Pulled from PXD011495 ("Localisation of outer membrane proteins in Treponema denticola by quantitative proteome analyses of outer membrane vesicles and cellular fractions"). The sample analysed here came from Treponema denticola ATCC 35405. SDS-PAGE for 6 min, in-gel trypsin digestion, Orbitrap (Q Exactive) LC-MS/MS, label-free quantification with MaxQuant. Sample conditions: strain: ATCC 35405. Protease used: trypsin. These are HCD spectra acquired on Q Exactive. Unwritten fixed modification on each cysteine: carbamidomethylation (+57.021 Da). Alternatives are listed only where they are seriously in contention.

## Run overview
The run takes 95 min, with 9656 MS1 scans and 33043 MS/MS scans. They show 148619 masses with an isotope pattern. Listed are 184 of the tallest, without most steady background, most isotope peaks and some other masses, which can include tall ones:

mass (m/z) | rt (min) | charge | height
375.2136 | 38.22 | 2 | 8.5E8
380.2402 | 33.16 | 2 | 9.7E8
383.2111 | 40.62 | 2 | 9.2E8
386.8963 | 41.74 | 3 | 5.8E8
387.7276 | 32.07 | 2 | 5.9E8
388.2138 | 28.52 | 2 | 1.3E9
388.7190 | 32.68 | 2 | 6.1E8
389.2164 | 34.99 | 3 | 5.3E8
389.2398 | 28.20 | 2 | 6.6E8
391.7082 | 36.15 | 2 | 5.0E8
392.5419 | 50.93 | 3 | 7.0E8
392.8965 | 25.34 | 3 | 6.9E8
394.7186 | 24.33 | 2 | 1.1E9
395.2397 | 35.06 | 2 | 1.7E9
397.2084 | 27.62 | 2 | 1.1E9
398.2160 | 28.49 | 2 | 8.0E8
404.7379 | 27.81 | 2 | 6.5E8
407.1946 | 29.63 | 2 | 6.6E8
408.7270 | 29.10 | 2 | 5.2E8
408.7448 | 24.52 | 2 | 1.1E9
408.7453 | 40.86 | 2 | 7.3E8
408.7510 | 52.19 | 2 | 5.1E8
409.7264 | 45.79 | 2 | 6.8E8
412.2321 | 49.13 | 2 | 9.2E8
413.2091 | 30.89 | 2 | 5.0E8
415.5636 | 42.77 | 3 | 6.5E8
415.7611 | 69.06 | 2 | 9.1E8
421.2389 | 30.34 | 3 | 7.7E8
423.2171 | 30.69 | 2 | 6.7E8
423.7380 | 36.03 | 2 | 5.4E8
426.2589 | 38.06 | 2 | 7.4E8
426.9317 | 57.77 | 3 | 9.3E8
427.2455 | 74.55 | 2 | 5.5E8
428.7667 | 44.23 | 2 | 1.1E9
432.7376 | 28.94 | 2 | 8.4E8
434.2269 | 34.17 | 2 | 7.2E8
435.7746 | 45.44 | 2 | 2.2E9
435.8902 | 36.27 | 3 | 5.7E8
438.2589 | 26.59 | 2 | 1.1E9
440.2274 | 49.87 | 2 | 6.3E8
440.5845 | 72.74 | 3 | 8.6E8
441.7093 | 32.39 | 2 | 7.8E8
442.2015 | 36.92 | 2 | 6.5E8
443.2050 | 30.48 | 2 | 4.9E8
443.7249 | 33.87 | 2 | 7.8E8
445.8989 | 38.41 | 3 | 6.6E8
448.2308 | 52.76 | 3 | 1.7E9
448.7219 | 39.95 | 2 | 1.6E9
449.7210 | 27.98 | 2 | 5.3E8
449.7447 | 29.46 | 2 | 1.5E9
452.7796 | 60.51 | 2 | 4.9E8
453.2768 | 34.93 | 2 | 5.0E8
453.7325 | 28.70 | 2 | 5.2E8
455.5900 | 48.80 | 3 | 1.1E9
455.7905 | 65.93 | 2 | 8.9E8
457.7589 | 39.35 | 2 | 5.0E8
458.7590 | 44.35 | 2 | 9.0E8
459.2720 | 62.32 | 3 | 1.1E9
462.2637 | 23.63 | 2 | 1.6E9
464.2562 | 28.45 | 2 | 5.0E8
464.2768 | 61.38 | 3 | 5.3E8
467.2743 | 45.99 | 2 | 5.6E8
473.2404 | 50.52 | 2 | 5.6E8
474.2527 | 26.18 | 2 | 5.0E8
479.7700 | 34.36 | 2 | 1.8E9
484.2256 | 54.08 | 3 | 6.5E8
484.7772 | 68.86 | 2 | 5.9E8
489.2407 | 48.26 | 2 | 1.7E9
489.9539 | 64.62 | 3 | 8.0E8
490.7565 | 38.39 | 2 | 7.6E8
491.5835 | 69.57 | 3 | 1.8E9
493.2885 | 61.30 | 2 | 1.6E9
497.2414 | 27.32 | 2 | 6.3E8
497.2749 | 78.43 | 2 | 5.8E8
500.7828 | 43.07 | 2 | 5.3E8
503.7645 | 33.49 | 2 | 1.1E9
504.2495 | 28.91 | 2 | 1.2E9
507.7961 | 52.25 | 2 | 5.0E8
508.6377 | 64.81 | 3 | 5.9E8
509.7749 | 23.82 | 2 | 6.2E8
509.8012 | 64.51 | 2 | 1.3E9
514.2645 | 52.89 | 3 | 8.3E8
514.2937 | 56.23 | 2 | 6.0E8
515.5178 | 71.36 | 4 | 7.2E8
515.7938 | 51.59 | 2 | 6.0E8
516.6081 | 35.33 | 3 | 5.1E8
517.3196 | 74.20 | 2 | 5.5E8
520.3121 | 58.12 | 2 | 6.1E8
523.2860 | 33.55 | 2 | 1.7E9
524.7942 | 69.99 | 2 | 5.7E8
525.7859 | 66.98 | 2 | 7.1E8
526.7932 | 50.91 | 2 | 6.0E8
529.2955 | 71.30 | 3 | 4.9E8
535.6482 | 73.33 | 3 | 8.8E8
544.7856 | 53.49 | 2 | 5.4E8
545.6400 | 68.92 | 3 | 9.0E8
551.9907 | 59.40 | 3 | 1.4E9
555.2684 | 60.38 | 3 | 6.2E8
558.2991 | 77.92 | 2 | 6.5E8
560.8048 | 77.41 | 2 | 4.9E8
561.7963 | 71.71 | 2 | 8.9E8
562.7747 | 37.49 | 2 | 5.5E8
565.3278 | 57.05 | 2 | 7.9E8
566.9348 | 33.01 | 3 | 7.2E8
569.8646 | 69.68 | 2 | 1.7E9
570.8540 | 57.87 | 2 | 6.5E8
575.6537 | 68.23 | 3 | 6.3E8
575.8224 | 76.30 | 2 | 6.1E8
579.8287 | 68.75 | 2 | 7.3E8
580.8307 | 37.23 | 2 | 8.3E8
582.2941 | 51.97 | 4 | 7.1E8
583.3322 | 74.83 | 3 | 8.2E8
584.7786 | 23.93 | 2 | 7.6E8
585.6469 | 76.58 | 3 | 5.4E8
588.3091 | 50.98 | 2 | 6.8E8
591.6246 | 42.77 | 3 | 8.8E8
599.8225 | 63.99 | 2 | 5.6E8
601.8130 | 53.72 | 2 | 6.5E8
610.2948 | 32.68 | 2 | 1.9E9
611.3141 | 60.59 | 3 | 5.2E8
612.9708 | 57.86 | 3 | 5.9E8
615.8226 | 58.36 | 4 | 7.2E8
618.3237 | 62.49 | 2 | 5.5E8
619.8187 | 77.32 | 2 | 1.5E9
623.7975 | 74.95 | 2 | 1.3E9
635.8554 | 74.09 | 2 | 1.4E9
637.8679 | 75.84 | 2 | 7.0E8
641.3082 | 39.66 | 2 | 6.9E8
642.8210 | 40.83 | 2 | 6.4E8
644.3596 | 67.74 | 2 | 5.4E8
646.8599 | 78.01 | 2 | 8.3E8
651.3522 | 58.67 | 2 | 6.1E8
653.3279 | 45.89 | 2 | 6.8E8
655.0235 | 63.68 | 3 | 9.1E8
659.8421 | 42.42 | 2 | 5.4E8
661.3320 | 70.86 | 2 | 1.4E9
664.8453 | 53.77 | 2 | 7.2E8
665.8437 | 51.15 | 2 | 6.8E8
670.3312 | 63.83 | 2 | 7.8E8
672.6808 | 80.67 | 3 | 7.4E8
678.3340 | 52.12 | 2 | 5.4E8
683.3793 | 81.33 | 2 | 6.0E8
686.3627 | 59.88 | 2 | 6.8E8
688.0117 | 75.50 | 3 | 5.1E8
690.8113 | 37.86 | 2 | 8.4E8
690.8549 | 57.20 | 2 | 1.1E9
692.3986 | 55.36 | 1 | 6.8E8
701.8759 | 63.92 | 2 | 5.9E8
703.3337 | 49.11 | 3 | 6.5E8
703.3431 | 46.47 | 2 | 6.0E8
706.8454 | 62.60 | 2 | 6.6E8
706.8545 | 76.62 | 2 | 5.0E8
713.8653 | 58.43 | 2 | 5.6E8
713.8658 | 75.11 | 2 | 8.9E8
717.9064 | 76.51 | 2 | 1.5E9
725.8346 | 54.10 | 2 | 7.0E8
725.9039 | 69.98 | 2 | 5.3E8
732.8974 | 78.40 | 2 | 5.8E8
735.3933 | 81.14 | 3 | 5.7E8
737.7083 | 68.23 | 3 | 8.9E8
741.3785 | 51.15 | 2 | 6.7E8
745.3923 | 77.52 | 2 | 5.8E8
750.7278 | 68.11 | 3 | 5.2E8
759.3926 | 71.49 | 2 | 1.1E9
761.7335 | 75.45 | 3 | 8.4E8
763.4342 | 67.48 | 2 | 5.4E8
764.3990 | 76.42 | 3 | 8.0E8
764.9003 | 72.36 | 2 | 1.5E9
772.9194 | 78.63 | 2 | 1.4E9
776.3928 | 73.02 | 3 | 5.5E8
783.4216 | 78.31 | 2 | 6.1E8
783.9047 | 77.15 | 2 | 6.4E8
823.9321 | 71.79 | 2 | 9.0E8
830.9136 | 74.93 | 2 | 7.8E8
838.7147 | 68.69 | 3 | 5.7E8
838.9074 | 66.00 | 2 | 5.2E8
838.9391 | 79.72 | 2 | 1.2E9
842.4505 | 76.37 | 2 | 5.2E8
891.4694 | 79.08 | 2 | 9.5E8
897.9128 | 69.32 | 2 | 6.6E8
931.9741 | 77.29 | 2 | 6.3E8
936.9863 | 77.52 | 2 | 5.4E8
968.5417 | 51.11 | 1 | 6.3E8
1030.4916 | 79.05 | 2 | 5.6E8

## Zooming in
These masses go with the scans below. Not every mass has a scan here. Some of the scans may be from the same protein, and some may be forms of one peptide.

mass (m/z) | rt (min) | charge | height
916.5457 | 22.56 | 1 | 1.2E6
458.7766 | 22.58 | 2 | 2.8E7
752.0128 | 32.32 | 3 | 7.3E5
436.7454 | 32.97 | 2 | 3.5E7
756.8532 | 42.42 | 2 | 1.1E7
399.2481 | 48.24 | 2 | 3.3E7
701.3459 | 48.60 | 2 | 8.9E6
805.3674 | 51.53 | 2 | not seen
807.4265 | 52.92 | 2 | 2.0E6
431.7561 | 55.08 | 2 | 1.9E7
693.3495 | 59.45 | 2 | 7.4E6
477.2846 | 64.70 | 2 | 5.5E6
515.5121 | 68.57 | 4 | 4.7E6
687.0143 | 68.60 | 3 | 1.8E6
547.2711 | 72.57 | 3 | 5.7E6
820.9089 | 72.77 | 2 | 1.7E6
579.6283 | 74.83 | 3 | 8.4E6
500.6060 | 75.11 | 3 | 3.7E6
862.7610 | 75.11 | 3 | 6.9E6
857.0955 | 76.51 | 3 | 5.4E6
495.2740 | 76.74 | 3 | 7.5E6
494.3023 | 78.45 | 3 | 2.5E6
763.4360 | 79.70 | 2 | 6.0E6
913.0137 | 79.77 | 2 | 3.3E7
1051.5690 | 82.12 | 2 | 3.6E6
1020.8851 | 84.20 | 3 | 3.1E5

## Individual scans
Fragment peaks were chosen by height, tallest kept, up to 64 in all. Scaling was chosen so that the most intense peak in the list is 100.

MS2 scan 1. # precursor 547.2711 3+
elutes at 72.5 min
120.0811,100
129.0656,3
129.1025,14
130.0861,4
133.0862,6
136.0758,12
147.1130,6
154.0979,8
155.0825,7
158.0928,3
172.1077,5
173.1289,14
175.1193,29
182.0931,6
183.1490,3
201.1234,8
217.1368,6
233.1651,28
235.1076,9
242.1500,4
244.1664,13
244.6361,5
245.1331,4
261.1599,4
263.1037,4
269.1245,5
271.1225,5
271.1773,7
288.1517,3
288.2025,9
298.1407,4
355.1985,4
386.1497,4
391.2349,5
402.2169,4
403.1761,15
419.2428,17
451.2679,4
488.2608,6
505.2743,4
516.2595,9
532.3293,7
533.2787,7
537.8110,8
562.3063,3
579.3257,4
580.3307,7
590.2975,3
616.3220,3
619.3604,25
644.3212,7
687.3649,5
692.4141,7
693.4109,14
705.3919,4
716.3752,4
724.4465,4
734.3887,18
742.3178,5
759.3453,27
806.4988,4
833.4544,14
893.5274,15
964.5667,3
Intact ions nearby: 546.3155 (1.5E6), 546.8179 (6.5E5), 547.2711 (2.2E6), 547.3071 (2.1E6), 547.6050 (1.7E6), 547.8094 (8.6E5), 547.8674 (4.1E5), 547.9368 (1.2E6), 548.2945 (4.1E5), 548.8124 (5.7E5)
Leading candidate: MRDIQDFDSLMIR
Est. probability: 0.99
Source protein: DNA-directed RNA polymerase subunit beta' (rpoC, Q73JJ8)
Fragment matches: {"F immonium": 120.08, "y1-NH3": 158.09, "SL-CO internal": 173.13, "y1": 175.12, "SL internal": 201.12, "LM-CO internal": 217.14, "DF-CO internal": 235.11, "IQ internal": 242.15, "LM internal": 245.13, "DF internal": 263.10, "b2-NH3": 271.12, "y2-NH3": 271.18, "b2": 288.15, "y2": 288.20, "b3-NH3": 386.15, "y3-NH3": 402.22, "b3": 403.18, "y3": 419.24, "b4": 516.26, "y4": 532.33, "a5": 616.32, "y5": 619.36, "b5": 644.32, "y6-H2O": 716.38, "y6": 734.39, "b6-NH3": 742.32, "b6": 759.35}

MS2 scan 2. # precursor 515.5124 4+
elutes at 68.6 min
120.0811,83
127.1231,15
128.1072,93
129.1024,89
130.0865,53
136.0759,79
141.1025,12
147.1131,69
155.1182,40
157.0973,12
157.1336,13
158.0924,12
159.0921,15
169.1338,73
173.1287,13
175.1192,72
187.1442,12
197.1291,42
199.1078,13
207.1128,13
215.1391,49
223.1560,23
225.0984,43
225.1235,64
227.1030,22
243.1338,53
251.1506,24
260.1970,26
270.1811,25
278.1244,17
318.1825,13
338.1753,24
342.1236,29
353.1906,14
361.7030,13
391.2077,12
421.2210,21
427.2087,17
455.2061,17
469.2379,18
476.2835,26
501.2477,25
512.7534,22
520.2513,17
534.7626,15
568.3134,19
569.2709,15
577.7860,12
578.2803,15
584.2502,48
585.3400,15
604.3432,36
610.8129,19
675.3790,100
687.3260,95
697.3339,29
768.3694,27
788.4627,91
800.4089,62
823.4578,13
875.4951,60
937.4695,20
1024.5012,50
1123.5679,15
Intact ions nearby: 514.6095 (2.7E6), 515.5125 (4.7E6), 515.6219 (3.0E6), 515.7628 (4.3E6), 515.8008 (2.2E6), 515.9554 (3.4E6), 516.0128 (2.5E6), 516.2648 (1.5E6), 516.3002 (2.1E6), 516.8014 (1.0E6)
Leading candidate: M[Oxidation]GHIELAAPVSHIWYYR
Est. probability: 0.99
Source protein: DNA-directed RNA polymerase subunit beta' (rpoC, Q73JJ8)
Fragment matches: {"Y immonium": 136.08, "y1-NH3": 158.09, "W immonium": 159.09, "y1": 175.12, "b3-CH4SO": 278.12, "b3": 342.12, "b4-CH4SO": 391.21, "PVSH internal": 421.22, "b4": 455.21, "y6++": 469.24, "y3": 501.25, "y7++": 512.75, "b5-CH4SO": 520.25, "b5": 584.25, "y9++": 610.81, "y4": 687.33, "b6": 697.33, "b7": 768.37, "y5": 800.41, "y6": 937.47, "y7": 1024.50, "y8": 1123.57}

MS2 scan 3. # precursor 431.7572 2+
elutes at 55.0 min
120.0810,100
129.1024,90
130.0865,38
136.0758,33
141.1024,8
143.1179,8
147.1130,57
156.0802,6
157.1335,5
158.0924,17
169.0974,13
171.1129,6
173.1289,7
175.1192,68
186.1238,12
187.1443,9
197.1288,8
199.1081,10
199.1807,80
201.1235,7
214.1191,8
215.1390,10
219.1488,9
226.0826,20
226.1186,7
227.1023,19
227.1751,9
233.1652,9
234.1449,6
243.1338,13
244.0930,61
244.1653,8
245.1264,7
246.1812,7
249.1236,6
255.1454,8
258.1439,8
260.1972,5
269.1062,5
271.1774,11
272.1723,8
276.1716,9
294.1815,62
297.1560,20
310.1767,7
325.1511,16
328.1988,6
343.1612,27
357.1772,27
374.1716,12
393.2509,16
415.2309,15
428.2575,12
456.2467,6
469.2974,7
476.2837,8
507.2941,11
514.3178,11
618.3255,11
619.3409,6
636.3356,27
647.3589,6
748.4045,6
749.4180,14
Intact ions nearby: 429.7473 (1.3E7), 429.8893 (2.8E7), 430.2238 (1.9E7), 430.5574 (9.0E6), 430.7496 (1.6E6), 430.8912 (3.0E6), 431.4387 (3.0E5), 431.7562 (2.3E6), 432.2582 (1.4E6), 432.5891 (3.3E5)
Leading candidate: LIENVFK
Est. probability: 0.98
Source protein: DNA-directed RNA polymerase subunit beta' (rpoC, Q73JJ8)
Fragment matches: {"F immonium": 120.08, "y1-H2O": 129.10, "y1-NH3": 130.09, "y1": 147.11, "a2": 199.18, "b2": 227.18, "y2-H2O": 276.17, "y2": 294.18, "ENV-H2O internal": 325.15, "ENV internal": 343.16, "IEN internal": 357.18, "y3": 393.25, "IENV internal": 456.25, "y4": 507.29, "y5-H2O": 618.33, "y5": 636.34, "y6": 749.42}

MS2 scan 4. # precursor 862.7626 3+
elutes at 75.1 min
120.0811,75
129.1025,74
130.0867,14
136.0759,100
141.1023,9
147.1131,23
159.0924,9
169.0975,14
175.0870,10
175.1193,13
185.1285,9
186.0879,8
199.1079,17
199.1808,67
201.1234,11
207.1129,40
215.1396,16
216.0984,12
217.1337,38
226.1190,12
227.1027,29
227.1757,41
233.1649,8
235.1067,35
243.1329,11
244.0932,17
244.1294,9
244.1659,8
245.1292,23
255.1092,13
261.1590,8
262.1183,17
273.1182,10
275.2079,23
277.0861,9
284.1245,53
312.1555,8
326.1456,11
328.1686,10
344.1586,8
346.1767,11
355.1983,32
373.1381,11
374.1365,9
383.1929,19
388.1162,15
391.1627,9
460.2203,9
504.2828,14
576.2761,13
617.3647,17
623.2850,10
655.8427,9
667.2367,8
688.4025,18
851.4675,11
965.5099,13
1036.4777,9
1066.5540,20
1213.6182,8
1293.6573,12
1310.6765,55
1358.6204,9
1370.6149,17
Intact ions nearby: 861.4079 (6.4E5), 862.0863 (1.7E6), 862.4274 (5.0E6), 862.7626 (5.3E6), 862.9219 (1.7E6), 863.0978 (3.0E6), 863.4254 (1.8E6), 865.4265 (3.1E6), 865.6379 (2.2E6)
Leading candidate: ILFNEEM[Oxidation]PEGVPFTNYALNDKK picked at isotope +1
Est. probability: 0.98
Source protein: DNA-directed RNA polymerase subunit beta' (rpoC, Q73JJ8)
Fragment matches: {"F immonium": 120.08, "y1-H2O": 129.10, "y1-NH3": 130.09, "Y immonium": 136.08, "y1": 147.11, "AL internal": 185.13, "PE-CO internal": 199.11, "a2": 199.18, "YA-CO internal": 207.11, "TN internal": 216.10, "PF-CO internal": 217.13, "PE internal": 227.10, "b2": 227.18, "LF-CO internal": 233.16, "YA internal": 235.11, "NE internal": 244.09, "y4-NH3++": 244.13, "PF internal": 245.13, "LF internal": 261.16, "FN internal": 262.12, "y2": 275.21, "EM[Oxidation] internal": 277.09, "PEG internal": 284.12, "PFT-H2O internal": 328.17, "PFT internal": 346.18, "NEE internal": 373.14, "EM[Oxidation]P internal": 374.14, "PEGV internal": 383.19, "FNE internal": 391.16, "PFTN internal": 460.22, "y4": 504.28, "y5": 617.36, "PFTNY internal": 623.29, "y11++": 655.84, "y6": 688.40, "y7": 851.47, "y8": 965.51, "y9": 1066.55, "y10": 1213.62, "y11-NH3": 1293.66, "y11": 1310.68}

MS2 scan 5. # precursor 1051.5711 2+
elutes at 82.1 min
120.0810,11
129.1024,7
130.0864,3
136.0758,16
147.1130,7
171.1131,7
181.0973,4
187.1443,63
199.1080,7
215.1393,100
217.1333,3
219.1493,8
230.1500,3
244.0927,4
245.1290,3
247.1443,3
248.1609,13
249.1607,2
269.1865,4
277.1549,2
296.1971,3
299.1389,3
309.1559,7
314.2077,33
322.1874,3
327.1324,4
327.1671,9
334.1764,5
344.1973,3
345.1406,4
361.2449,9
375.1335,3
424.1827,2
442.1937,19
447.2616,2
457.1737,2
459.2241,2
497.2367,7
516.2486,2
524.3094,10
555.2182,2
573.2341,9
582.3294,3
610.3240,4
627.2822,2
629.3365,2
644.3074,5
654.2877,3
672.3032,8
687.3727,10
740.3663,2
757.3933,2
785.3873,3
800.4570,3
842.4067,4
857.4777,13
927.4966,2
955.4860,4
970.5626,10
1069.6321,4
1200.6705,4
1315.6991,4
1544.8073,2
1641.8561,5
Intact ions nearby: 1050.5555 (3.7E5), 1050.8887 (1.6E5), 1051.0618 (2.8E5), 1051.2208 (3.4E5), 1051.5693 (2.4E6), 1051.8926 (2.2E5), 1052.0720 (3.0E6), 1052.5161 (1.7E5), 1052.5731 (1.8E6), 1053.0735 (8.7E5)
Leading candidate: TIVFPTQDMVLGLYYLTK
Est. probability: 0.99
Source protein: DNA-directed RNA polymerase subunit beta' (rpoC, Q73JJ8)
Fragment matches: {"F immonium": 120.08, "y1-H2O": 129.10, "y1-NH3": 130.09, "Y immonium": 136.08, "y1": 147.11, "LG internal": 171.11, "PT-H2O internal": 181.10, "a2": 187.14, "PT internal": 199.11, "b2": 215.14, "FP-CO internal": 217.13, "VF-CO internal": 219.15, "y2-H2O": 230.15, "QD internal": 244.09, "FP internal": 245.13, "VF internal": 247.14, "y2": 248.16, "LY-CO internal": 249.16, "LY internal": 277.15, "b3-H2O": 296.20, "YY-CO internal": 299.14, "PTQ-H2O internal": 309.16, "b3": 314.21, "YY internal": 327.13, "PTQ internal": 327.17, "GLY internal": 334.18, "VFP internal": 344.20, "TQD internal": 345.14, "y3": 361.24, "QDM internal": 375.13, "PTQD internal": 442.19, "LGLY internal": 447.26, "GLYY internal": 497.24, "y4": 524.31, "PTQDM internal": 573.23, "PTQDMV internal": 672.30, "y5": 687.37, "y6": 800.46, "y7": 857.48, "y8": 970.56, "y9": 1069.63, "y10": 1200.67, "y11": 1315.70, "y13": 1544.81, "y14": 1641.86}

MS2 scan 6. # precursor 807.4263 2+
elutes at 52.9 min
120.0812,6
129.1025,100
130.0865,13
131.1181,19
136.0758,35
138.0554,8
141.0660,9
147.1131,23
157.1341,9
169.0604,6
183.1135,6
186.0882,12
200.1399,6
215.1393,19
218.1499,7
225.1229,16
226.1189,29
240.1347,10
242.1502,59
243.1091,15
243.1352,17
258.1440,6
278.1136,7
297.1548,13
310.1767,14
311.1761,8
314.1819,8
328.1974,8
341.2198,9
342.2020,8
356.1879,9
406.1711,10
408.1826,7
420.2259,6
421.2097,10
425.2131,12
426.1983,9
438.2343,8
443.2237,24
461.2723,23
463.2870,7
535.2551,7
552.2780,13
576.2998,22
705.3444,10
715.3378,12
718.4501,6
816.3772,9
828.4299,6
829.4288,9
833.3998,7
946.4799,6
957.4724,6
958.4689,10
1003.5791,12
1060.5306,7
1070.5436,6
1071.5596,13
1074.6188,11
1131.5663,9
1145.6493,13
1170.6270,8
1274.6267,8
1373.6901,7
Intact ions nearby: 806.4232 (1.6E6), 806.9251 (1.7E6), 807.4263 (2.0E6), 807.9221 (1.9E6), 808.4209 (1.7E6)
Leading candidate: ANKEVLEIYNQYK picked at isotope +2
Est. probability: 0.99
Source protein: DNA-directed RNA polymerase subunit beta' (rpoC, Q73JJ8)
Fragment matches: {"y1-H2O": 129.10, "y1-NH3": 130.09, "Y immonium": 136.08, "y1": 147.11, "b2-NH3": 169.06, "b2": 186.09, "b3-NH3": 297.15, "y2": 310.18, "b3": 314.18, "b6++": 328.20, "EVL internal": 342.20, "YNQ internal": 406.17, "y3-H2O": 420.23, "y3-NH3": 421.21, "b4-H2O": 425.21, "b4-NH3": 426.20, "y3": 438.23, "b4": 443.22, "y4-NH3": 535.26, "y4": 552.28, "y9-H2O++": 576.30, "y5": 715.34, "y6": 828.43, "y6 M+1": 829.43, "y7": 957.47, "y7 M+1": 958.47, "y8": 1070.54}

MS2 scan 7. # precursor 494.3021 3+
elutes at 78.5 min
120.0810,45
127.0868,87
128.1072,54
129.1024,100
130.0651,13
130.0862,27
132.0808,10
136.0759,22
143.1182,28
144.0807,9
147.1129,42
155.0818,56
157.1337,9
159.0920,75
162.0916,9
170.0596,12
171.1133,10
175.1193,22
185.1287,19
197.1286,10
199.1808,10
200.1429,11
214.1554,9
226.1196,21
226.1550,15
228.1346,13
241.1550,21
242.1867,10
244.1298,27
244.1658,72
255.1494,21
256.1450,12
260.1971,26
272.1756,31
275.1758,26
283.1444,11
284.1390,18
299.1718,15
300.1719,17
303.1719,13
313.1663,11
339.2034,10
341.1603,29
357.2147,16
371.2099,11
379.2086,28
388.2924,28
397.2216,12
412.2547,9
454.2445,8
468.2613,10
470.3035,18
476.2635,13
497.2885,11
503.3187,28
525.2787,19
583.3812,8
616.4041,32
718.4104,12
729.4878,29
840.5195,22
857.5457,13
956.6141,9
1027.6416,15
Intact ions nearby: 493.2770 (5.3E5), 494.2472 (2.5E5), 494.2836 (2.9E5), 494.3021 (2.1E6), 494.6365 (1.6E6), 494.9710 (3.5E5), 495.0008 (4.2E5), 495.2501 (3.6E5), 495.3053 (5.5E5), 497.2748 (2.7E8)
Leading candidate: GPWLAVQLLDKLK
Est. probability: 0.99
Source protein: DNA-directed RNA polymerase subunit beta' (rpoC, Q73JJ8)
Fragment matches: {"a2": 127.09, "y1-H2O": 129.10, "y1-NH3": 130.09, "y1": 147.11, "b2": 155.08, "W immonium": 159.09, "y2-H2O": 242.19, "y2": 260.20, "AVQ internal": 299.17, "a3": 313.17, "b3": 341.16, "LDK internal": 357.21, "WLA internal": 371.21, "y3": 388.29, "PWL internal": 397.22, "LAVQ internal": 412.25, "b4": 454.24, "PWLA internal": 468.26, "a5": 497.29, "y4": 503.32, "b5": 525.28, "y5": 616.40, "y6": 729.49, "y7-NH3": 840.52, "y7": 857.55, "y8": 956.61, "y9": 1027.64}

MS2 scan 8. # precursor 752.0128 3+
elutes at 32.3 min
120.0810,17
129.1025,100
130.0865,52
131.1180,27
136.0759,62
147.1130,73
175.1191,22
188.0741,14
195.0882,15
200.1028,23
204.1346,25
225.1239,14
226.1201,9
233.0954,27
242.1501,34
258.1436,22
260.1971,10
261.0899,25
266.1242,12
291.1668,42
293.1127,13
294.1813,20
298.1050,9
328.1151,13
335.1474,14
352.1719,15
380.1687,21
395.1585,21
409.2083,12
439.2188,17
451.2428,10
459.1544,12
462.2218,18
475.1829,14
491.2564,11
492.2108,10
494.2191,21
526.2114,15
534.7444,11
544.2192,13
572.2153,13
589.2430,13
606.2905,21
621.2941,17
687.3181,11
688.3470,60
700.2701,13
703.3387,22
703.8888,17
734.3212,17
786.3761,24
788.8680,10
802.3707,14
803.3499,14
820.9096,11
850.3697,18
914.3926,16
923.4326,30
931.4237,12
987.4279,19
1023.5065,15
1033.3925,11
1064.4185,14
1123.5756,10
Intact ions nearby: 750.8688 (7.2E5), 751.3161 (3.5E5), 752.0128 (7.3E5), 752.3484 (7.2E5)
Leading candidate: LQEDKGGFNTIHM[Oxidation]M[Oxidation]ETSGAR
Est. probability: 0.40
Source protein: DNA-directed RNA polymerase subunit beta' (rpoC, Q73JJ8), if the peptide is right
Fragment matches: {"F immonium": 120.08, "y1": 175.12, "b2-NH3": 225.12, "b2": 242.15, "y5": 491.26, "y9-CH4SO++": 494.22, "y9++": 526.21, "y7-CH4SO": 703.34, "y8-CH4SO": 850.37, "y9-CH4SO": 987.43}

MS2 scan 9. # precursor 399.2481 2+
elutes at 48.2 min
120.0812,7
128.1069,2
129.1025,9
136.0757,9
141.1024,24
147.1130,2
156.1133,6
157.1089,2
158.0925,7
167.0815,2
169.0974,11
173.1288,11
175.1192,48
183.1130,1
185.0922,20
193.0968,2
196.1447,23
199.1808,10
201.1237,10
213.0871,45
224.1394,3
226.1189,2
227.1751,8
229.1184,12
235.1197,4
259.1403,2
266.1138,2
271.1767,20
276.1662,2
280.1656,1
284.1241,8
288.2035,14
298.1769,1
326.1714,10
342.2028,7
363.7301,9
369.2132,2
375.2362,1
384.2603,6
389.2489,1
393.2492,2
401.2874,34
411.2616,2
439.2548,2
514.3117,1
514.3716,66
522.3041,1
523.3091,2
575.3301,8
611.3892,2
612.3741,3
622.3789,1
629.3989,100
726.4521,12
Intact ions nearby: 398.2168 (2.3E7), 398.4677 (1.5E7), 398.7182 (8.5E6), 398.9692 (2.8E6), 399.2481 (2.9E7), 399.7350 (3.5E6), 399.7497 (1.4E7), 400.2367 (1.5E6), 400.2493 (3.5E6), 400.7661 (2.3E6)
Leading candidate: APDIIIR
Est. probability: 0.99
Source protein: DNA-directed RNA polymerase subunit beta' (rpoC, Q73JJ8)
Fragment matches: {"a2": 141.10, "y1-H2O": 157.11, "y1-NH3": 158.09, "b2": 169.10, "y1": 175.12, "PD-CO internal": 185.09, "II-CO internal": 199.18, "DI-CO internal": 201.12, "PD internal": 213.09, "II internal": 227.18, "DI internal": 229.12, "b3-H2O": 266.11, "y2-NH3": 271.18, "b3": 284.12, "y2": 288.20, "PDI internal": 326.17, "DII internal": 342.20, "y6++": 363.73, "y3-NH3": 384.26, "y3": 401.29, "PDII internal": 439.25, "y4": 514.37, "y5-H2O": 611.39, "y5-NH3": 612.37, "y5": 629.40, "y6": 726.45}

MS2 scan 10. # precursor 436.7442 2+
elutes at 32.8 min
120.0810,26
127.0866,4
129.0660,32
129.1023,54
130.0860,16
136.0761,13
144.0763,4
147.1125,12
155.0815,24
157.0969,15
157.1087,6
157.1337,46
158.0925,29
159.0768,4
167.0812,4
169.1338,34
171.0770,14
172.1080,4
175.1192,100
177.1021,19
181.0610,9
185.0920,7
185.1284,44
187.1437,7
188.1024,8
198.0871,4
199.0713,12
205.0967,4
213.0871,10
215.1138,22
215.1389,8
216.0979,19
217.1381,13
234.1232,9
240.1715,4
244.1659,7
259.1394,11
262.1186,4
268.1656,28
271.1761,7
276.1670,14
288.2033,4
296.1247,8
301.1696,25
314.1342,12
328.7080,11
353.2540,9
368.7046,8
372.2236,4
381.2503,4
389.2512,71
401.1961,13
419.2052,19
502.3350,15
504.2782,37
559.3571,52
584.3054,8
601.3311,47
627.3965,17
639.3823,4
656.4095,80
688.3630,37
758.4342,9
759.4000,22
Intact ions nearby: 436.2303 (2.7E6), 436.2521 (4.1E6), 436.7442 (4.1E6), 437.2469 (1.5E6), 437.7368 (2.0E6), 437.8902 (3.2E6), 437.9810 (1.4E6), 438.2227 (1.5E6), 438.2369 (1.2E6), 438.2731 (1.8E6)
Leading candidate: LASPDTIR
Est. probability: 0.99
Source protein: DNA-directed RNA polymerase subunit beta' (rpoC, Q73JJ8)
Fragment matches: {"y1-H2O": 157.11, "a2": 157.13, "y1-NH3": 158.09, "y1": 175.12, "b2": 185.13, "a3": 244.17, "y2-NH3": 271.18, "y2": 288.20, "PDT-H2O internal": 296.12, "y5++": 301.17, "PDT internal": 314.13, "y3-NH3": 372.22, "y3": 389.25, "y4": 504.28, "y5-NH3": 584.31, "y5": 601.33, "y6": 688.36, "y7": 759.40}

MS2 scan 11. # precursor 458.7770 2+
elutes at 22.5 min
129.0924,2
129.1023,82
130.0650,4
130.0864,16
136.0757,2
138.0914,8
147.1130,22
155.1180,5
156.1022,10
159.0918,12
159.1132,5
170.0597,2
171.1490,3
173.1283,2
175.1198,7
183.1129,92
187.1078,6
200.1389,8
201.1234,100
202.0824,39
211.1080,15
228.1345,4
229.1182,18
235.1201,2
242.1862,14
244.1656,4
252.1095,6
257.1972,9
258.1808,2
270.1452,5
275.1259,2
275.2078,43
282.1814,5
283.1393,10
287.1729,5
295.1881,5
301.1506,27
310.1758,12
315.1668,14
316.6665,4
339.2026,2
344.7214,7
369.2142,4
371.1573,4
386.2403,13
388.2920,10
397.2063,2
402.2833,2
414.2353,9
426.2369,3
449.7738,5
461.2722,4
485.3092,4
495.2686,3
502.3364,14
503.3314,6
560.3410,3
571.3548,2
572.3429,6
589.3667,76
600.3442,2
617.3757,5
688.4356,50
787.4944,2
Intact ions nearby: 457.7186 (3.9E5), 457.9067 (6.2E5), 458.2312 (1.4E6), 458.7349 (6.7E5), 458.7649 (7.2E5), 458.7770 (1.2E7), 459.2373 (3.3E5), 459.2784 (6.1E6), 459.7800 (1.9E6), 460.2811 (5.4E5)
Leading candidate: EVVSNIKK
Est. probability: 0.99
Source protein: DNA-directed RNA polymerase subunit beta' (rpoC, Q73JJ8)
Fragment matches: {"y1-H2O": 129.10, "y1-NH3": 130.09, "y1": 147.11, "VS-CO internal": 159.11, "VS internal": 187.11, "NI-CO internal": 200.14, "a2": 201.12, "SN internal": 202.08, "b2-H2O": 211.11, "NI internal": 228.13, "b2": 229.12, "IK internal": 242.19, "y2-H2O": 257.20, "y2-NH3": 258.18, "y2": 275.21, "VSN-H2O internal": 283.14, "y5++": 295.19, "VSN internal": 301.15, "b3-H2O": 310.18, "SNI internal": 315.17, "y6++": 344.72, "y3": 388.29, "b4-H2O": 397.21, "VSNI internal": 414.24, "precursor-H2O++": 449.77, "y4-NH3": 485.31, "y4": 502.34, "y5-H2O": 571.35, "y5-NH3": 572.34, "y5": 589.37, "y6": 688.44}

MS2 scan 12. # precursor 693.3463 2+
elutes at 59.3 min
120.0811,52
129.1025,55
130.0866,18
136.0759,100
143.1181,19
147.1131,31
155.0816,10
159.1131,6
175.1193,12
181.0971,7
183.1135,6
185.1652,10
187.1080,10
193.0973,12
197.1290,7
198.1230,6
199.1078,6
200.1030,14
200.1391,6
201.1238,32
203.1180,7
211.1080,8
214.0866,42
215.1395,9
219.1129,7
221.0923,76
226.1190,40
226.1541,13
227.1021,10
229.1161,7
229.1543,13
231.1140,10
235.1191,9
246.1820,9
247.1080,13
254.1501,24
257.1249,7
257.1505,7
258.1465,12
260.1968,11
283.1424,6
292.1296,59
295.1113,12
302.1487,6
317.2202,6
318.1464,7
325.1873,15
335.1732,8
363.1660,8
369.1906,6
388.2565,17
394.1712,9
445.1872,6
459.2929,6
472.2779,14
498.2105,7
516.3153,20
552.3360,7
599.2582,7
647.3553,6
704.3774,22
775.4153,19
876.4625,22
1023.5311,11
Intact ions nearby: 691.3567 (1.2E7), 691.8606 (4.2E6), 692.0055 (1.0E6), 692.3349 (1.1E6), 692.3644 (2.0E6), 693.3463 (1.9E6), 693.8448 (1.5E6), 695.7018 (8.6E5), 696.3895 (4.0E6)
Leading candidate: YGAAFTAGMGAGAIK
Est. probability: 0.99
Source protein: DNA-directed RNA polymerase subunit beta' (rpoC, Q73JJ8)
Fragment matches: {"F immonium": 120.08, "y1-H2O": 129.10, "y1-NH3": 130.09, "Y immonium": 136.08, "y1": 147.11, "a2": 193.10, "GAA internal": 200.10, "AF internal": 219.11, "b2": 221.09, "GAGA internal": 257.12, "y2": 260.20, "b3": 292.13, "a4": 335.17, "b4": 363.17, "y4": 388.26, "y5": 459.29, "y6": 516.32, "y7": 647.36, "y8": 704.38, "y9": 775.42, "y10": 876.46, "y11": 1023.53}

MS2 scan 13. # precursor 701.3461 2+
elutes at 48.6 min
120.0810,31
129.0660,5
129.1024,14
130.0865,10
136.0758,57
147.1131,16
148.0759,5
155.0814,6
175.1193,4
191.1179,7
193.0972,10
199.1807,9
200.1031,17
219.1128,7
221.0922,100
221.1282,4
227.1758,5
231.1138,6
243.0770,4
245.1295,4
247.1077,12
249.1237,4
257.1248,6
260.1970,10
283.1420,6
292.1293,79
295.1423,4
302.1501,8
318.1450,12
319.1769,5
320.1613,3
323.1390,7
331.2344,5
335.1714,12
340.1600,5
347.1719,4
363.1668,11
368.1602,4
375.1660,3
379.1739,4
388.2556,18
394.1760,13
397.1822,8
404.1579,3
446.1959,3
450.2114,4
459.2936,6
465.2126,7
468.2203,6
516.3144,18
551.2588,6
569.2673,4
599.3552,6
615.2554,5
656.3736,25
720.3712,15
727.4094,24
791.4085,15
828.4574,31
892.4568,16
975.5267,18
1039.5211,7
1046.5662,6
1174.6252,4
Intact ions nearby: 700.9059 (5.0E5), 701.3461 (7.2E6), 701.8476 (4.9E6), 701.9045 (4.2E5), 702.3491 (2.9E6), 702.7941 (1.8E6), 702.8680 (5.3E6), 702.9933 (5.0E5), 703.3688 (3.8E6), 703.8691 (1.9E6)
Against scan 12, this peptide measures about 16.00 Da heavier. The peaks in common include that scan's b2, b3, b4, y1, y2, y4, y5 and y6. Shifted by that mass: that scan's y8 to 720.37, y9 to 791.41, y10 to 892.46, y11 to 1039.52.
Leading candidate: YGAAFTAGM[Oxidation]GAGAIK
Est. probability: 0.99
Source protein: DNA-directed RNA polymerase subunit beta' (rpoC, Q73JJ8)
Fragment matches: {"F immonium": 120.08, "GA internal": 129.07, "y1-H2O": 129.10, "y1-NH3": 130.09, "Y immonium": 136.08, "y1": 147.11, "AF-CO internal": 191.12, "a2": 193.10, "GAA internal": 200.10, "AF internal": 219.11, "b2": 221.09, "FT-CO internal": 221.13, "FT-H2O internal": 231.11, "FT internal": 249.12, "GAGA internal": 257.12, "y2": 260.20, "b3": 292.13, "AFT-H2O internal": 302.15, "AFT internal": 320.16, "y3": 331.23, "a4": 335.17, "GAAF internal": 347.17, "b4": 363.17, "y4": 388.26, "y5": 459.29, "y6": 516.31, "y7-CH4SO": 599.36, "y8-CH4SO": 656.37, "y8": 720.37, "y9-CH4SO": 727.41, "y9": 791.41, "y10-CH4SO": 828.46, "y10": 892.46, "y11-CH4SO": 975.53, "y11": 1039.52, "y12-CH4SO": 1046.57, "y14-CH4SO": 1174.63}

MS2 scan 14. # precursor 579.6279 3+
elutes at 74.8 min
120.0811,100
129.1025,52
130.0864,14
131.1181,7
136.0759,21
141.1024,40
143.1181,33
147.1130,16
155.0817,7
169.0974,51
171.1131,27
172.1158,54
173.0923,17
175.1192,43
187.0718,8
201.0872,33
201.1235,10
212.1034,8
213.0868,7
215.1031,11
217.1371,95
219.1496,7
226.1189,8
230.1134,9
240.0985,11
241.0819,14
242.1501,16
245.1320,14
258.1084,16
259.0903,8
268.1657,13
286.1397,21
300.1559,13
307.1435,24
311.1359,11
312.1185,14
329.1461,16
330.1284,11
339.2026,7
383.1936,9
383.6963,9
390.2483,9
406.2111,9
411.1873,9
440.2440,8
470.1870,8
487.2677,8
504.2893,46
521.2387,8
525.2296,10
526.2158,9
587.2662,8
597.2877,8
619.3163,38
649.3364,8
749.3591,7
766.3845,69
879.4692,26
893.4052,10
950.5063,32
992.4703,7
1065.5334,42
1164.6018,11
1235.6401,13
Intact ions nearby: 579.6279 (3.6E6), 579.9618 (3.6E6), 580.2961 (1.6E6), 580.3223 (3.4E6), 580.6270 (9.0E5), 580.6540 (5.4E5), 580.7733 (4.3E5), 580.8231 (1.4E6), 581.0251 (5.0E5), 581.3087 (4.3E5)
Leading candidate: MLQEAVDALFDNSKR
Est. probability: 0.99
Source protein: DNA-directed RNA polymerase subunit beta' (rpoC, Q73JJ8)
Fragment matches: {"F immonium": 120.08, "AV-CO internal": 143.12, "AV internal": 171.11, "EA-CO internal": 173.09, "y1": 175.12, "DA internal": 187.07, "EA internal": 201.09, "VD internal": 215.10, "a2": 217.14, "QE-CO internal": 230.11, "QE-H2O internal": 240.10, "LQ internal": 242.15, "b2": 245.13, "QE internal": 258.11, "AVD internal": 286.14, "EAV internal": 300.16, "QEA-H2O internal": 311.14, "QEA internal": 329.15, "y6++": 383.70, "y3": 390.25, "y4-NH3": 487.27, "y4": 504.29, "y5": 619.32, "y6-NH3": 749.36, "y6": 766.38, "y7": 879.47, "y8": 950.51, "y9": 1065.53, "y10": 1164.60, "y11": 1235.64}

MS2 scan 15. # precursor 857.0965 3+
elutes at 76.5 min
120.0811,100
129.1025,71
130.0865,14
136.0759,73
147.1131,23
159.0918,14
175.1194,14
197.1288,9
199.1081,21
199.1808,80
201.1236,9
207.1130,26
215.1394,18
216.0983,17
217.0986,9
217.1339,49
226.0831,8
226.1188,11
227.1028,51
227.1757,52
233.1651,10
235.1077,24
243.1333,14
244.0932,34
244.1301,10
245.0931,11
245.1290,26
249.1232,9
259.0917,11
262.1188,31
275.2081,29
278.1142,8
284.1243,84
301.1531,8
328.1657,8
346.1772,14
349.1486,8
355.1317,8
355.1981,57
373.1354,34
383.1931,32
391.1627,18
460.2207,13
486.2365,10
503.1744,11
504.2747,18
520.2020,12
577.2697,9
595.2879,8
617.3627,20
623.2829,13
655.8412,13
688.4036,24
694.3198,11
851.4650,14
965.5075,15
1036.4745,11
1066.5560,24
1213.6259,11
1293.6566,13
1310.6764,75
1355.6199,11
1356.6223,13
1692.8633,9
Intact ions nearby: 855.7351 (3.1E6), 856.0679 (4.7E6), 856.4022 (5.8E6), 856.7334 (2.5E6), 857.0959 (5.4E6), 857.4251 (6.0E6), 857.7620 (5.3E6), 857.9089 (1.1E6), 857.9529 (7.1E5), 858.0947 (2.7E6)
Leading candidate: ILFNEEMPEGVPFTNYALNDKK
Est. probability: 0.99
Source protein: DNA-directed RNA polymerase subunit beta' (rpoC, Q73JJ8)
Fragment matches: {"F immonium": 120.08, "y1-H2O": 129.10, "y1-NH3": 130.09, "Y immonium": 136.08, "y1": 147.11, "VP internal": 197.13, "PE-CO internal": 199.11, "a2": 199.18, "YA-CO internal": 207.11, "TN internal": 216.10, "PF-CO internal": 217.13, "NE-H2O internal": 226.08, "PE internal": 227.10, "b2": 227.18, "YA internal": 235.11, "NE internal": 244.09, "y4-NH3++": 244.13, "PF internal": 245.13, "FT internal": 249.12, "EE internal": 259.09, "FN internal": 262.12, "y2": 275.21, "NY internal": 278.11, "PEG internal": 284.12, "PFT-H2O internal": 328.17, "PFT internal": 346.18, "NYA internal": 349.15, "NEE internal": 373.14, "PEGV internal": 383.19, "FNE internal": 391.16, "PFTN internal": 460.22, "y4": 504.27, "FNEE internal": 520.20, "y5": 617.36, "PFTNY internal": 623.28, "y11++": 655.84, "y6": 688.40, "PFTNYA internal": 694.32, "y7": 851.47, "y8": 965.51, "y9": 1066.56, "y10": 1213.63, "y11-NH3": 1293.66, "y11": 1310.68, "y15": 1692.86}

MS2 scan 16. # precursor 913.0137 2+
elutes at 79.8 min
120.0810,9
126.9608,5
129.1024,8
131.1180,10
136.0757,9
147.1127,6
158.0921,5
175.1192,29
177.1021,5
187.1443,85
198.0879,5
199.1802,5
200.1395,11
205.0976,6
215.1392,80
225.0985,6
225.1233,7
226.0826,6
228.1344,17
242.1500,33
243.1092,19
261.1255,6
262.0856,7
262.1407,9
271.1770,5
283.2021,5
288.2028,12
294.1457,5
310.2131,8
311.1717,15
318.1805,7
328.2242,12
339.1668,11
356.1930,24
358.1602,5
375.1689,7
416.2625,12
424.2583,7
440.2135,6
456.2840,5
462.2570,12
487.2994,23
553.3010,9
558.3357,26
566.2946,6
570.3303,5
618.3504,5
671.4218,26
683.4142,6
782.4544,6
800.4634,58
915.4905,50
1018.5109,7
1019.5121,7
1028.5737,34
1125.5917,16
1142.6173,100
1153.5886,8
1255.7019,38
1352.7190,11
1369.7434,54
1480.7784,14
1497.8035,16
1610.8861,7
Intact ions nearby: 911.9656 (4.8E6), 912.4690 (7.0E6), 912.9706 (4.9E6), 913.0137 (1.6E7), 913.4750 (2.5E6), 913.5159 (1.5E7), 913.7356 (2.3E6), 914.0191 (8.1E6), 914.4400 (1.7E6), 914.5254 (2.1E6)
Leading candidate: TLLQNINLDELAAQLR
Est. probability: 0.99
Source protein: DNA-directed RNA polymerase subunit beta' (rpoC, Q73JJ8)
Fragment matches: {"y1-NH3": 158.09, "y1": 175.12, "a2": 187.14, "NI-CO internal": 200.14, "b2": 215.14, "NI internal": 228.13, "LQ internal": 242.15, "QN internal": 243.11, "y2-NH3": 271.18, "y2": 288.20, "b3-H2O": 310.21, "b3": 328.22, "LQN internal": 356.19, "LDE internal": 358.16, "y3": 416.26, "b4": 456.28, "y4": 487.30, "b5-NH3": 553.30, "y5": 558.34, "b5": 570.33, "y6": 671.42, "b6": 683.41, "y7-H2O": 782.45, "y7": 800.46, "y8": 915.49, "y9": 1028.57, "y10-NH3": 1125.59, "y10": 1142.62, "y11": 1255.70, "y12-NH3": 1352.72, "y12": 1369.74, "y13-NH3": 1480.78, "y13": 1497.80, "y14": 1610.89}

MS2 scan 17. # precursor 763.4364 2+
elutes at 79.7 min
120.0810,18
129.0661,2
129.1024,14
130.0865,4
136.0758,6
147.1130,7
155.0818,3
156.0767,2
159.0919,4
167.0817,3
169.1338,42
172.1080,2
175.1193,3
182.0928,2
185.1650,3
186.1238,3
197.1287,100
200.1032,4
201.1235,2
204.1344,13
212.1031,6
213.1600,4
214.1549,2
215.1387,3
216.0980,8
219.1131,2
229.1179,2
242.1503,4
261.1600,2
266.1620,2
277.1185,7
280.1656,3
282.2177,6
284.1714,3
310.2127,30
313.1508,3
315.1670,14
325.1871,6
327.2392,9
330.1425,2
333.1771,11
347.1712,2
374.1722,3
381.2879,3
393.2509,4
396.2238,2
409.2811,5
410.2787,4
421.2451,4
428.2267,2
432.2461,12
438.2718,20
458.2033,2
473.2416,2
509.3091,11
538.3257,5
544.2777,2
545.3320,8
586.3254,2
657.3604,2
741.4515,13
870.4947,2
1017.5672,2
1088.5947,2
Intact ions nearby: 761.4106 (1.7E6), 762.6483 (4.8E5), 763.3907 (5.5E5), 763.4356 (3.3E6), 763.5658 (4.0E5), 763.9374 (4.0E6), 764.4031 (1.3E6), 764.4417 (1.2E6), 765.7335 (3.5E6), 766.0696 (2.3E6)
Leading candidate: [Delta:H(2)C(2)]-LGIQAFEPVLVEGK
Est. probability: 0.90
Source protein: DNA-directed RNA polymerase subunit beta' (rpoC, Q73JJ8)
Fragment matches: {"F immonium": 120.08, "y1-H2O": 129.10, "y1-NH3": 130.09, "y1": 147.11, "a2": 169.13, "QA-CO internal": 172.11, "VL-CO internal": 185.17, "y2-H2O": 186.12, "b2": 197.13, "QA internal": 200.10, "VE-CO internal": 201.12, "y2": 204.13, "VL internal": 213.16, "IQ-CO internal": 214.15, "AF internal": 219.11, "VE internal": 229.12, "IQ internal": 242.15, "FE internal": 277.12, "a3": 282.22, "b3": 310.21, "y3-H2O": 315.17, "y3": 333.18, "QAF internal": 347.17, "FEP internal": 374.17, "PVLV internal": 409.28, "a4": 410.28, "b4-NH3": 421.25, "y4": 432.25, "b4": 438.27, "FEPV internal": 473.24, "b5": 509.31, "PVLVE internal": 538.33, "y5": 545.33, "y7": 741.45, "y8": 870.49, "y9": 1017.57, "y10": 1088.59}

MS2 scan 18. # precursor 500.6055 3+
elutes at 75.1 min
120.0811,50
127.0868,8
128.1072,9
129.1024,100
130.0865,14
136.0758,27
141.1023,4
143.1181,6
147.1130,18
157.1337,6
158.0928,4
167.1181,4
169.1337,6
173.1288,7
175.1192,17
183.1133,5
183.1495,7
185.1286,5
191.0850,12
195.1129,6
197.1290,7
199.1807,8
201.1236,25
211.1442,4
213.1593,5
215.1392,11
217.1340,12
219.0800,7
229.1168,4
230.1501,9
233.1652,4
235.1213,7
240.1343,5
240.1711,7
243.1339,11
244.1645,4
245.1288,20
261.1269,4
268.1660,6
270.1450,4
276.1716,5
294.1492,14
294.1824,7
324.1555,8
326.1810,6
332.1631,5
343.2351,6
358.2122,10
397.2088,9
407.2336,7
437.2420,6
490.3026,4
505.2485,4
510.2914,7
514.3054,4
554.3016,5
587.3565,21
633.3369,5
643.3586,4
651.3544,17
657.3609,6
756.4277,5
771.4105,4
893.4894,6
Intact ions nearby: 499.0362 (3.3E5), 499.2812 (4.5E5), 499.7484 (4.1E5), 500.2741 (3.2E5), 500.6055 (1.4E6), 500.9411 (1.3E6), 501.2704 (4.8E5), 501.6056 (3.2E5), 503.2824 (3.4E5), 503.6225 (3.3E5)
Leading candidate: M[Oxidation]ALELFKPFIM[Oxidation]K
Est. probability: 0.99
Source protein: DNA-directed RNA polymerase subunit beta' (rpoC, Q73JJ8)
Fragment matches: {"F immonium": 120.08, "y1-H2O": 129.10, "y1-NH3": 130.09, "y1": 147.11, "a2": 191.09, "b2": 219.08, "y2-CH4SO": 230.15, "b3-CH4SO": 268.17, "y2": 294.15, "y5-CH4SO++": 294.18, "y5++": 326.18, "b3": 332.16, "y3-CH4SO": 343.24, "PFI internal": 358.21, "b4-CH4SO": 397.21, "y3": 407.23, "y4-CH4SO": 490.30, "PFIM[Oxidation] internal": 505.25, "b5-CH4SO": 510.29, "y4": 554.30, "y5-CH4SO": 587.36, "y5": 651.35, "b6-CH4SO": 657.36}

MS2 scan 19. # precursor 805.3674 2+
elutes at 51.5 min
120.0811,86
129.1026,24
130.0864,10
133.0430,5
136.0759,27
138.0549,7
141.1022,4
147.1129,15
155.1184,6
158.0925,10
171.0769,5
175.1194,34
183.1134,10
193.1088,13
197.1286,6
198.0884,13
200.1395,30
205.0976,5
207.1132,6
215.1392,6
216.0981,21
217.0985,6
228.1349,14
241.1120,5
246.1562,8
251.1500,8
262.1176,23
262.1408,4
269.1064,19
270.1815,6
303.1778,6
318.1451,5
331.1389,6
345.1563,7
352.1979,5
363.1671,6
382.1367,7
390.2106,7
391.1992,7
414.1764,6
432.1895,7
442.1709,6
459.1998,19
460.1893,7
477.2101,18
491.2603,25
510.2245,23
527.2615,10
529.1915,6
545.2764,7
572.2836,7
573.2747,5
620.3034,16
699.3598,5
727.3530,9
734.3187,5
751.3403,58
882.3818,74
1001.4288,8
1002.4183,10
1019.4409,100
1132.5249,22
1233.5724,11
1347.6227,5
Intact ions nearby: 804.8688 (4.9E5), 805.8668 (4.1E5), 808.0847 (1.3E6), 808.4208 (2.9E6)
Leading candidate: GGFNTIHMMETSGAR picked at isotope +1
Est. probability: 0.99
Source protein: DNA-directed RNA polymerase subunit beta' (rpoC, Q73JJ8)
Fragment matches: {"F immonium": 120.08, "y1-NH3": 158.09, "y1": 175.12, "TI-H2O internal": 197.13, "NT-H2O internal": 198.09, "GF internal": 205.10, "TI internal": 215.14, "NT internal": 216.10, "HM-CO internal": 241.11, "y2": 246.16, "IH internal": 251.15, "b3": 262.12, "HM internal": 269.11, "y3": 303.18, "FNT-H2O internal": 345.16, "TIH internal": 352.20, "FNT internal": 363.17, "y4": 390.21, "b5-H2O": 459.20, "b5": 477.21, "y5": 491.26, "y9++": 510.22, "HMME internal": 529.19, "b6-H2O": 572.28, "y6": 620.30, "a7": 699.36, "b7": 727.35, "y7-NH3": 734.32, "y7": 751.34, "y8": 882.38, "y9-H2O": 1001.43, "y9-NH3": 1002.42, "y9": 1019.44, "y10": 1132.52, "y11": 1233.57, "y12": 1347.62}

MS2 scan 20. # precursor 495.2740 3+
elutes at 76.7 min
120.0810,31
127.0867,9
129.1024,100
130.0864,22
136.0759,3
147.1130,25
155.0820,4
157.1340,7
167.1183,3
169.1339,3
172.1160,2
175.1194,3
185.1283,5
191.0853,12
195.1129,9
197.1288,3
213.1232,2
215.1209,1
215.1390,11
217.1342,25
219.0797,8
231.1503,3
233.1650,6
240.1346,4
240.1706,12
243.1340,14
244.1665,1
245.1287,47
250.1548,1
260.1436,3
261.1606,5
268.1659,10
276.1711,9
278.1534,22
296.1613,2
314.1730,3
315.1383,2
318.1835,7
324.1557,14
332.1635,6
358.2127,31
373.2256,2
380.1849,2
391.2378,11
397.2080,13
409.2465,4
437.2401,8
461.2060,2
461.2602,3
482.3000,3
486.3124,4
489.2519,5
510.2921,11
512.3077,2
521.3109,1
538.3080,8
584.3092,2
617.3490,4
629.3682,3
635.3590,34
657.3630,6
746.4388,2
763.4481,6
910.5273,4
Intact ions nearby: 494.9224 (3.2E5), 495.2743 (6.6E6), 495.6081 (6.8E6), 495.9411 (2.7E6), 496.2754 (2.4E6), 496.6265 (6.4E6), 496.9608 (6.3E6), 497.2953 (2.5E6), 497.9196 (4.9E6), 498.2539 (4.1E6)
Relative to scan 18, the neutral mass is about 15.99 Da lighter. The peaks in common include that scan's b2, b3 and y1. Shifted by that mass, divided by the ion's charge: scan 18's y2 to 278.15, y3 to 391.24, y4 to 538.31, y5 to 635.36, y5++ to 318.18.
Leading candidate: M[Oxidation]ALELFKPFIMK
Est. probability: 0.99
Source protein: DNA-directed RNA polymerase subunit beta' (rpoC, Q73JJ8)
Fragment matches: {"F immonium": 120.08, "y1-H2O": 129.10, "y1-NH3": 130.09, "y1": 147.11, "b2-CH4SO": 155.08, "a2": 191.09, "b2": 219.08, "y2-H2O": 260.14, "b3-CH4SO": 268.17, "y2": 278.15, "ALE-H2O internal": 296.16, "ALE internal": 314.17, "y5++": 318.18, "b3": 332.16, "PFI internal": 358.21, "y3-H2O": 373.23, "y3": 391.24, "b4-CH4SO": 397.21, "b4": 461.21, "PFIM internal": 489.25, "b5-CH4SO": 510.29, "y8++": 512.31, "y4": 538.31, "y5": 635.36, "b6-CH4SO": 657.36, "y6": 763.45, "y7": 910.53}

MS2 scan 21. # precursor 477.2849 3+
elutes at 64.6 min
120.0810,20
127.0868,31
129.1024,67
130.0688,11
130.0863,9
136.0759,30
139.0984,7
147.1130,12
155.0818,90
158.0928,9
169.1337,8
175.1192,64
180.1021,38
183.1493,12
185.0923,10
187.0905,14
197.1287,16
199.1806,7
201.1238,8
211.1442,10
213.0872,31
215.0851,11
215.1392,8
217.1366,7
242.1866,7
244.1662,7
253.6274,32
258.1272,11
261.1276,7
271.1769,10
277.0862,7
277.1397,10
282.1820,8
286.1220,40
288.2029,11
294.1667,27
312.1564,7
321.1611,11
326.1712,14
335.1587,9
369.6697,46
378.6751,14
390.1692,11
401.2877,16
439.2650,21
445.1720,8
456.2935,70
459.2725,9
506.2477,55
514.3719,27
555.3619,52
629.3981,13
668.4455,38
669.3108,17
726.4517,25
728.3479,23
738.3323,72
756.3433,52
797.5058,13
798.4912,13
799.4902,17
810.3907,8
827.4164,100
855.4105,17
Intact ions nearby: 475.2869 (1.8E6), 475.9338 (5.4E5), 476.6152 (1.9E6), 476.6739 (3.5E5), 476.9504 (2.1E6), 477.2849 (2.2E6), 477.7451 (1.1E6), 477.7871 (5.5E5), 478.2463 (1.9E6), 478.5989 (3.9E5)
Leading candidate: LM[Oxidation]ELKAPDIIIR picked at isotope +2
Est. probability: 0.90
Source protein: DNA-directed RNA polymerase subunit beta' (rpoC, Q73JJ8)
Fragment matches: {"y1-NH3": 158.09, "y1": 175.12, "b2-CH4SO": 197.13, "b2": 261.13, "y2-NH3": 271.18, "y2": 288.20, "b3-CH4SO": 326.17, "b3": 390.17, "y3": 401.29, "y4": 514.37, "y5": 629.40, "y6": 726.45}

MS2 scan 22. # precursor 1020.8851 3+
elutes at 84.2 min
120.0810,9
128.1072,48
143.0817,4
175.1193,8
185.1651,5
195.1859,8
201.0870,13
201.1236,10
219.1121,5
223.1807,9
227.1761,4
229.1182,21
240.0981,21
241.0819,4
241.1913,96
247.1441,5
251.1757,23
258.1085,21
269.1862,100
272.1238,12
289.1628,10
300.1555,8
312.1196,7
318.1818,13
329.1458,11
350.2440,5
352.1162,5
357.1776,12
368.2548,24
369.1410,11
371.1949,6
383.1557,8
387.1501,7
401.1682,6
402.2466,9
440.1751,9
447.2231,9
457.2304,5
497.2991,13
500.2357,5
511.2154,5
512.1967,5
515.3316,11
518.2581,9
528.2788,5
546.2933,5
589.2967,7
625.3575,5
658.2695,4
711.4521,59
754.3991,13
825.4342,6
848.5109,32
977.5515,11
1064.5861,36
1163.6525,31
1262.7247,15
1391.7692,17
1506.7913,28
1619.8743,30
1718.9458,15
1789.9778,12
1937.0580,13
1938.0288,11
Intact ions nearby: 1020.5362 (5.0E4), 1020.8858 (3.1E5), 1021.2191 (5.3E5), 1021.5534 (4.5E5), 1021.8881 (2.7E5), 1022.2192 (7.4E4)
Leading candidate: [Acetyl]-LLVEQEAAEVFAVLDEVVSEHPVLLNR
Est. probability: 0.90
Source protein: DNA-directed RNA polymerase subunit beta' (rpoC, Q73JJ8)
Fragment matches: {"F immonium": 120.08, "a1": 128.11, "AA internal": 143.08, "y1": 175.12, "EA internal": 201.09, "VE-CO internal": 201.12, "FA internal": 219.11, "LL internal": 227.18, "VE internal": 229.12, "EQ-H2O internal": 240.10, "a2": 241.19, "VF internal": 247.14, "b2-H2O": 251.18, "EQ internal": 258.11, "b2": 269.19, "EAA internal": 272.12, "y2": 289.16, "AEV internal": 300.16, "VFA internal": 318.18, "QEA internal": 329.15, "b3-H2O": 350.24, "VEQ internal": 357.18, "b3": 368.25, "EQE-H2O internal": 369.14, "AAEV internal": 371.19, "EQE internal": 387.15, "EAAE internal": 401.17, "y3": 402.25, "AEVF internal": 447.22, "VLDE internal": 457.23, "b4": 497.30, "y4": 515.33, "b5": 625.36, "y6": 711.45, "b6": 754.40, "b7": 825.43, "y7": 848.51, "y8": 977.55, "y9": 1064.59, "y10": 1163.65, "y11": 1262.72, "y12": 1391.77, "y13": 1506.79, "y14": 1619.87, "y15": 1718.95, "y16": 1789.98, "y17": 1937.06}

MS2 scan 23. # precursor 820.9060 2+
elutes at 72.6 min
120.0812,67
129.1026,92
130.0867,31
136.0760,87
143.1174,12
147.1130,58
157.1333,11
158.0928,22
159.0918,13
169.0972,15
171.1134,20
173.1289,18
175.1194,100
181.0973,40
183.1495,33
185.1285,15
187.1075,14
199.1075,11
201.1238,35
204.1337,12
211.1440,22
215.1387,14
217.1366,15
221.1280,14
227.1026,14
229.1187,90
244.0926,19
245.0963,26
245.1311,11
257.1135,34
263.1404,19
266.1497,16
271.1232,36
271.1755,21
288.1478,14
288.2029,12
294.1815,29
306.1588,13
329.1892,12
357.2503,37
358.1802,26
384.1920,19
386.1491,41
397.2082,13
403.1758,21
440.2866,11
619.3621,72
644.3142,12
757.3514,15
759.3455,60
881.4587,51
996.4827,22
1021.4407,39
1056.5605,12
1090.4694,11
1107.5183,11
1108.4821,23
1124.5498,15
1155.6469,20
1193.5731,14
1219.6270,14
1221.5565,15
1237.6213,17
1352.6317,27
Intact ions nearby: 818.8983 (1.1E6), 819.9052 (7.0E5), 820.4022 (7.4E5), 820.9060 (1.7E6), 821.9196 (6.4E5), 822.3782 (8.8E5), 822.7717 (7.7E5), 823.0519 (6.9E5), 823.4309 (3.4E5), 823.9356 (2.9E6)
Leading candidate: MRDIQDFDSLMIR picked at isotope +1
Est. probability: 0.99
Source protein: DNA-directed RNA polymerase subunit beta' (rpoC, Q73JJ8)
Fragment matches: {"F immonium": 120.08, "y1-NH3": 158.09, "SL-CO internal": 173.13, "y1": 175.12, "SL internal": 201.12, "LM-CO internal": 217.14, "DI internal": 229.12, "QD internal": 244.09, "LM internal": 245.13, "b2-NH3": 271.12, "y2-NH3": 271.18, "b2": 288.15, "y2": 288.20, "b3-NH3": 386.15, "b3": 403.18, "y5": 619.36, "b5": 644.31, "b6": 759.35, "y7": 881.46, "y8": 996.48, "b8": 1021.44, "b9-H2O": 1090.47, "y9-NH3": 1107.52, "b9": 1108.48, "y9": 1124.55, "y10-H2O": 1219.63, "b10": 1221.56, "y10": 1237.62, "y11": 1352.63}

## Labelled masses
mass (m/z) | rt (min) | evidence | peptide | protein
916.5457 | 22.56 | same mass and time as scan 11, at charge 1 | EVVSNIKK | rpoC
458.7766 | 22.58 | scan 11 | EVVSNIKK | rpoC
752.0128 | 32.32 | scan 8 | LQEDKGGFNTIHM[Oxidation]M[Oxidation]ETSGAR (only a guess) | rpoC, if the peptide is right
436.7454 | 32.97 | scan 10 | LASPDTIR | rpoC
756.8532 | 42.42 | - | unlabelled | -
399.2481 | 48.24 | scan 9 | APDIIIR | rpoC
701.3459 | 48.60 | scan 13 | YGAAFTAGM[Oxidation]GAGAIK | rpoC
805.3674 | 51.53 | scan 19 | GGFNTIHMMETSGAR picked at isotope +1 | rpoC
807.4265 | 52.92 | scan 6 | ANKEVLEIYNQYK picked at isotope +2 | rpoC
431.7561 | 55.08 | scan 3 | LIENVFK | rpoC
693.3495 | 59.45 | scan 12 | YGAAFTAGMGAGAIK | rpoC
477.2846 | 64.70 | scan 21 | LM[Oxidation]ELKAPDIIIR picked at isotope +2 | rpoC
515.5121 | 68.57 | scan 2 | M[Oxidation]GHIELAAPVSHIWYYR | rpoC
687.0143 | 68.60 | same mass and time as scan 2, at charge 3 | M[Oxidation]GHIELAAPVSHIWYYR | rpoC
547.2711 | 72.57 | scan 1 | MRDIQDFDSLMIR | rpoC
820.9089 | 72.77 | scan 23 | MRDIQDFDSLMIR picked at isotope +1 | rpoC
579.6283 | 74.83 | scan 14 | MLQEAVDALFDNSKR | rpoC
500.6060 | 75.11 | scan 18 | M[Oxidation]ALELFKPFIM[Oxidation]K | rpoC
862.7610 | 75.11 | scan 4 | ILFNEEM[Oxidation]PEGVPFTNYALNDKK picked at isotope +1 | rpoC
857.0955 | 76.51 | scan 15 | ILFNEEMPEGVPFTNYALNDKK | rpoC
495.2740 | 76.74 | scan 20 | M[Oxidation]ALELFKPFIMK | rpoC
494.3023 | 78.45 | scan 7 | GPWLAVQLLDKLK | rpoC
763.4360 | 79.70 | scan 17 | [Delta:H(2)C(2)]-LGIQAFEPVLVEGK | rpoC
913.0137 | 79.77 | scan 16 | TLLQNINLDELAAQLR | rpoC
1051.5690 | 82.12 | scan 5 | TIVFPTQDMVLGLYYLTK | rpoC
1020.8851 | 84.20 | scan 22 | [Acetyl]-LLVEQEAAEVFAVLDEVVSEHPVLLNR | rpoC

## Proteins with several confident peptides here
- Scans 1, 2, 3, 4, 5, 6, 7, 9, 10, 11, 12, 13, 14, 15, 16, 17, 18, 19, 20, 21, 22 and 23: 18 peptides of DNA-directed RNA polymerase subunit beta' (rpoC, Q73JJ8). These scans cover residues 1-21, 92-108, 162-192, 271-282, 287-301, 361-372, 378-385, 388-414, 421-434, 487-504, 559-580, 584-590, 593-605, 637-649 and 686-700 of its 1424 residues. Scan 8 may belong here too.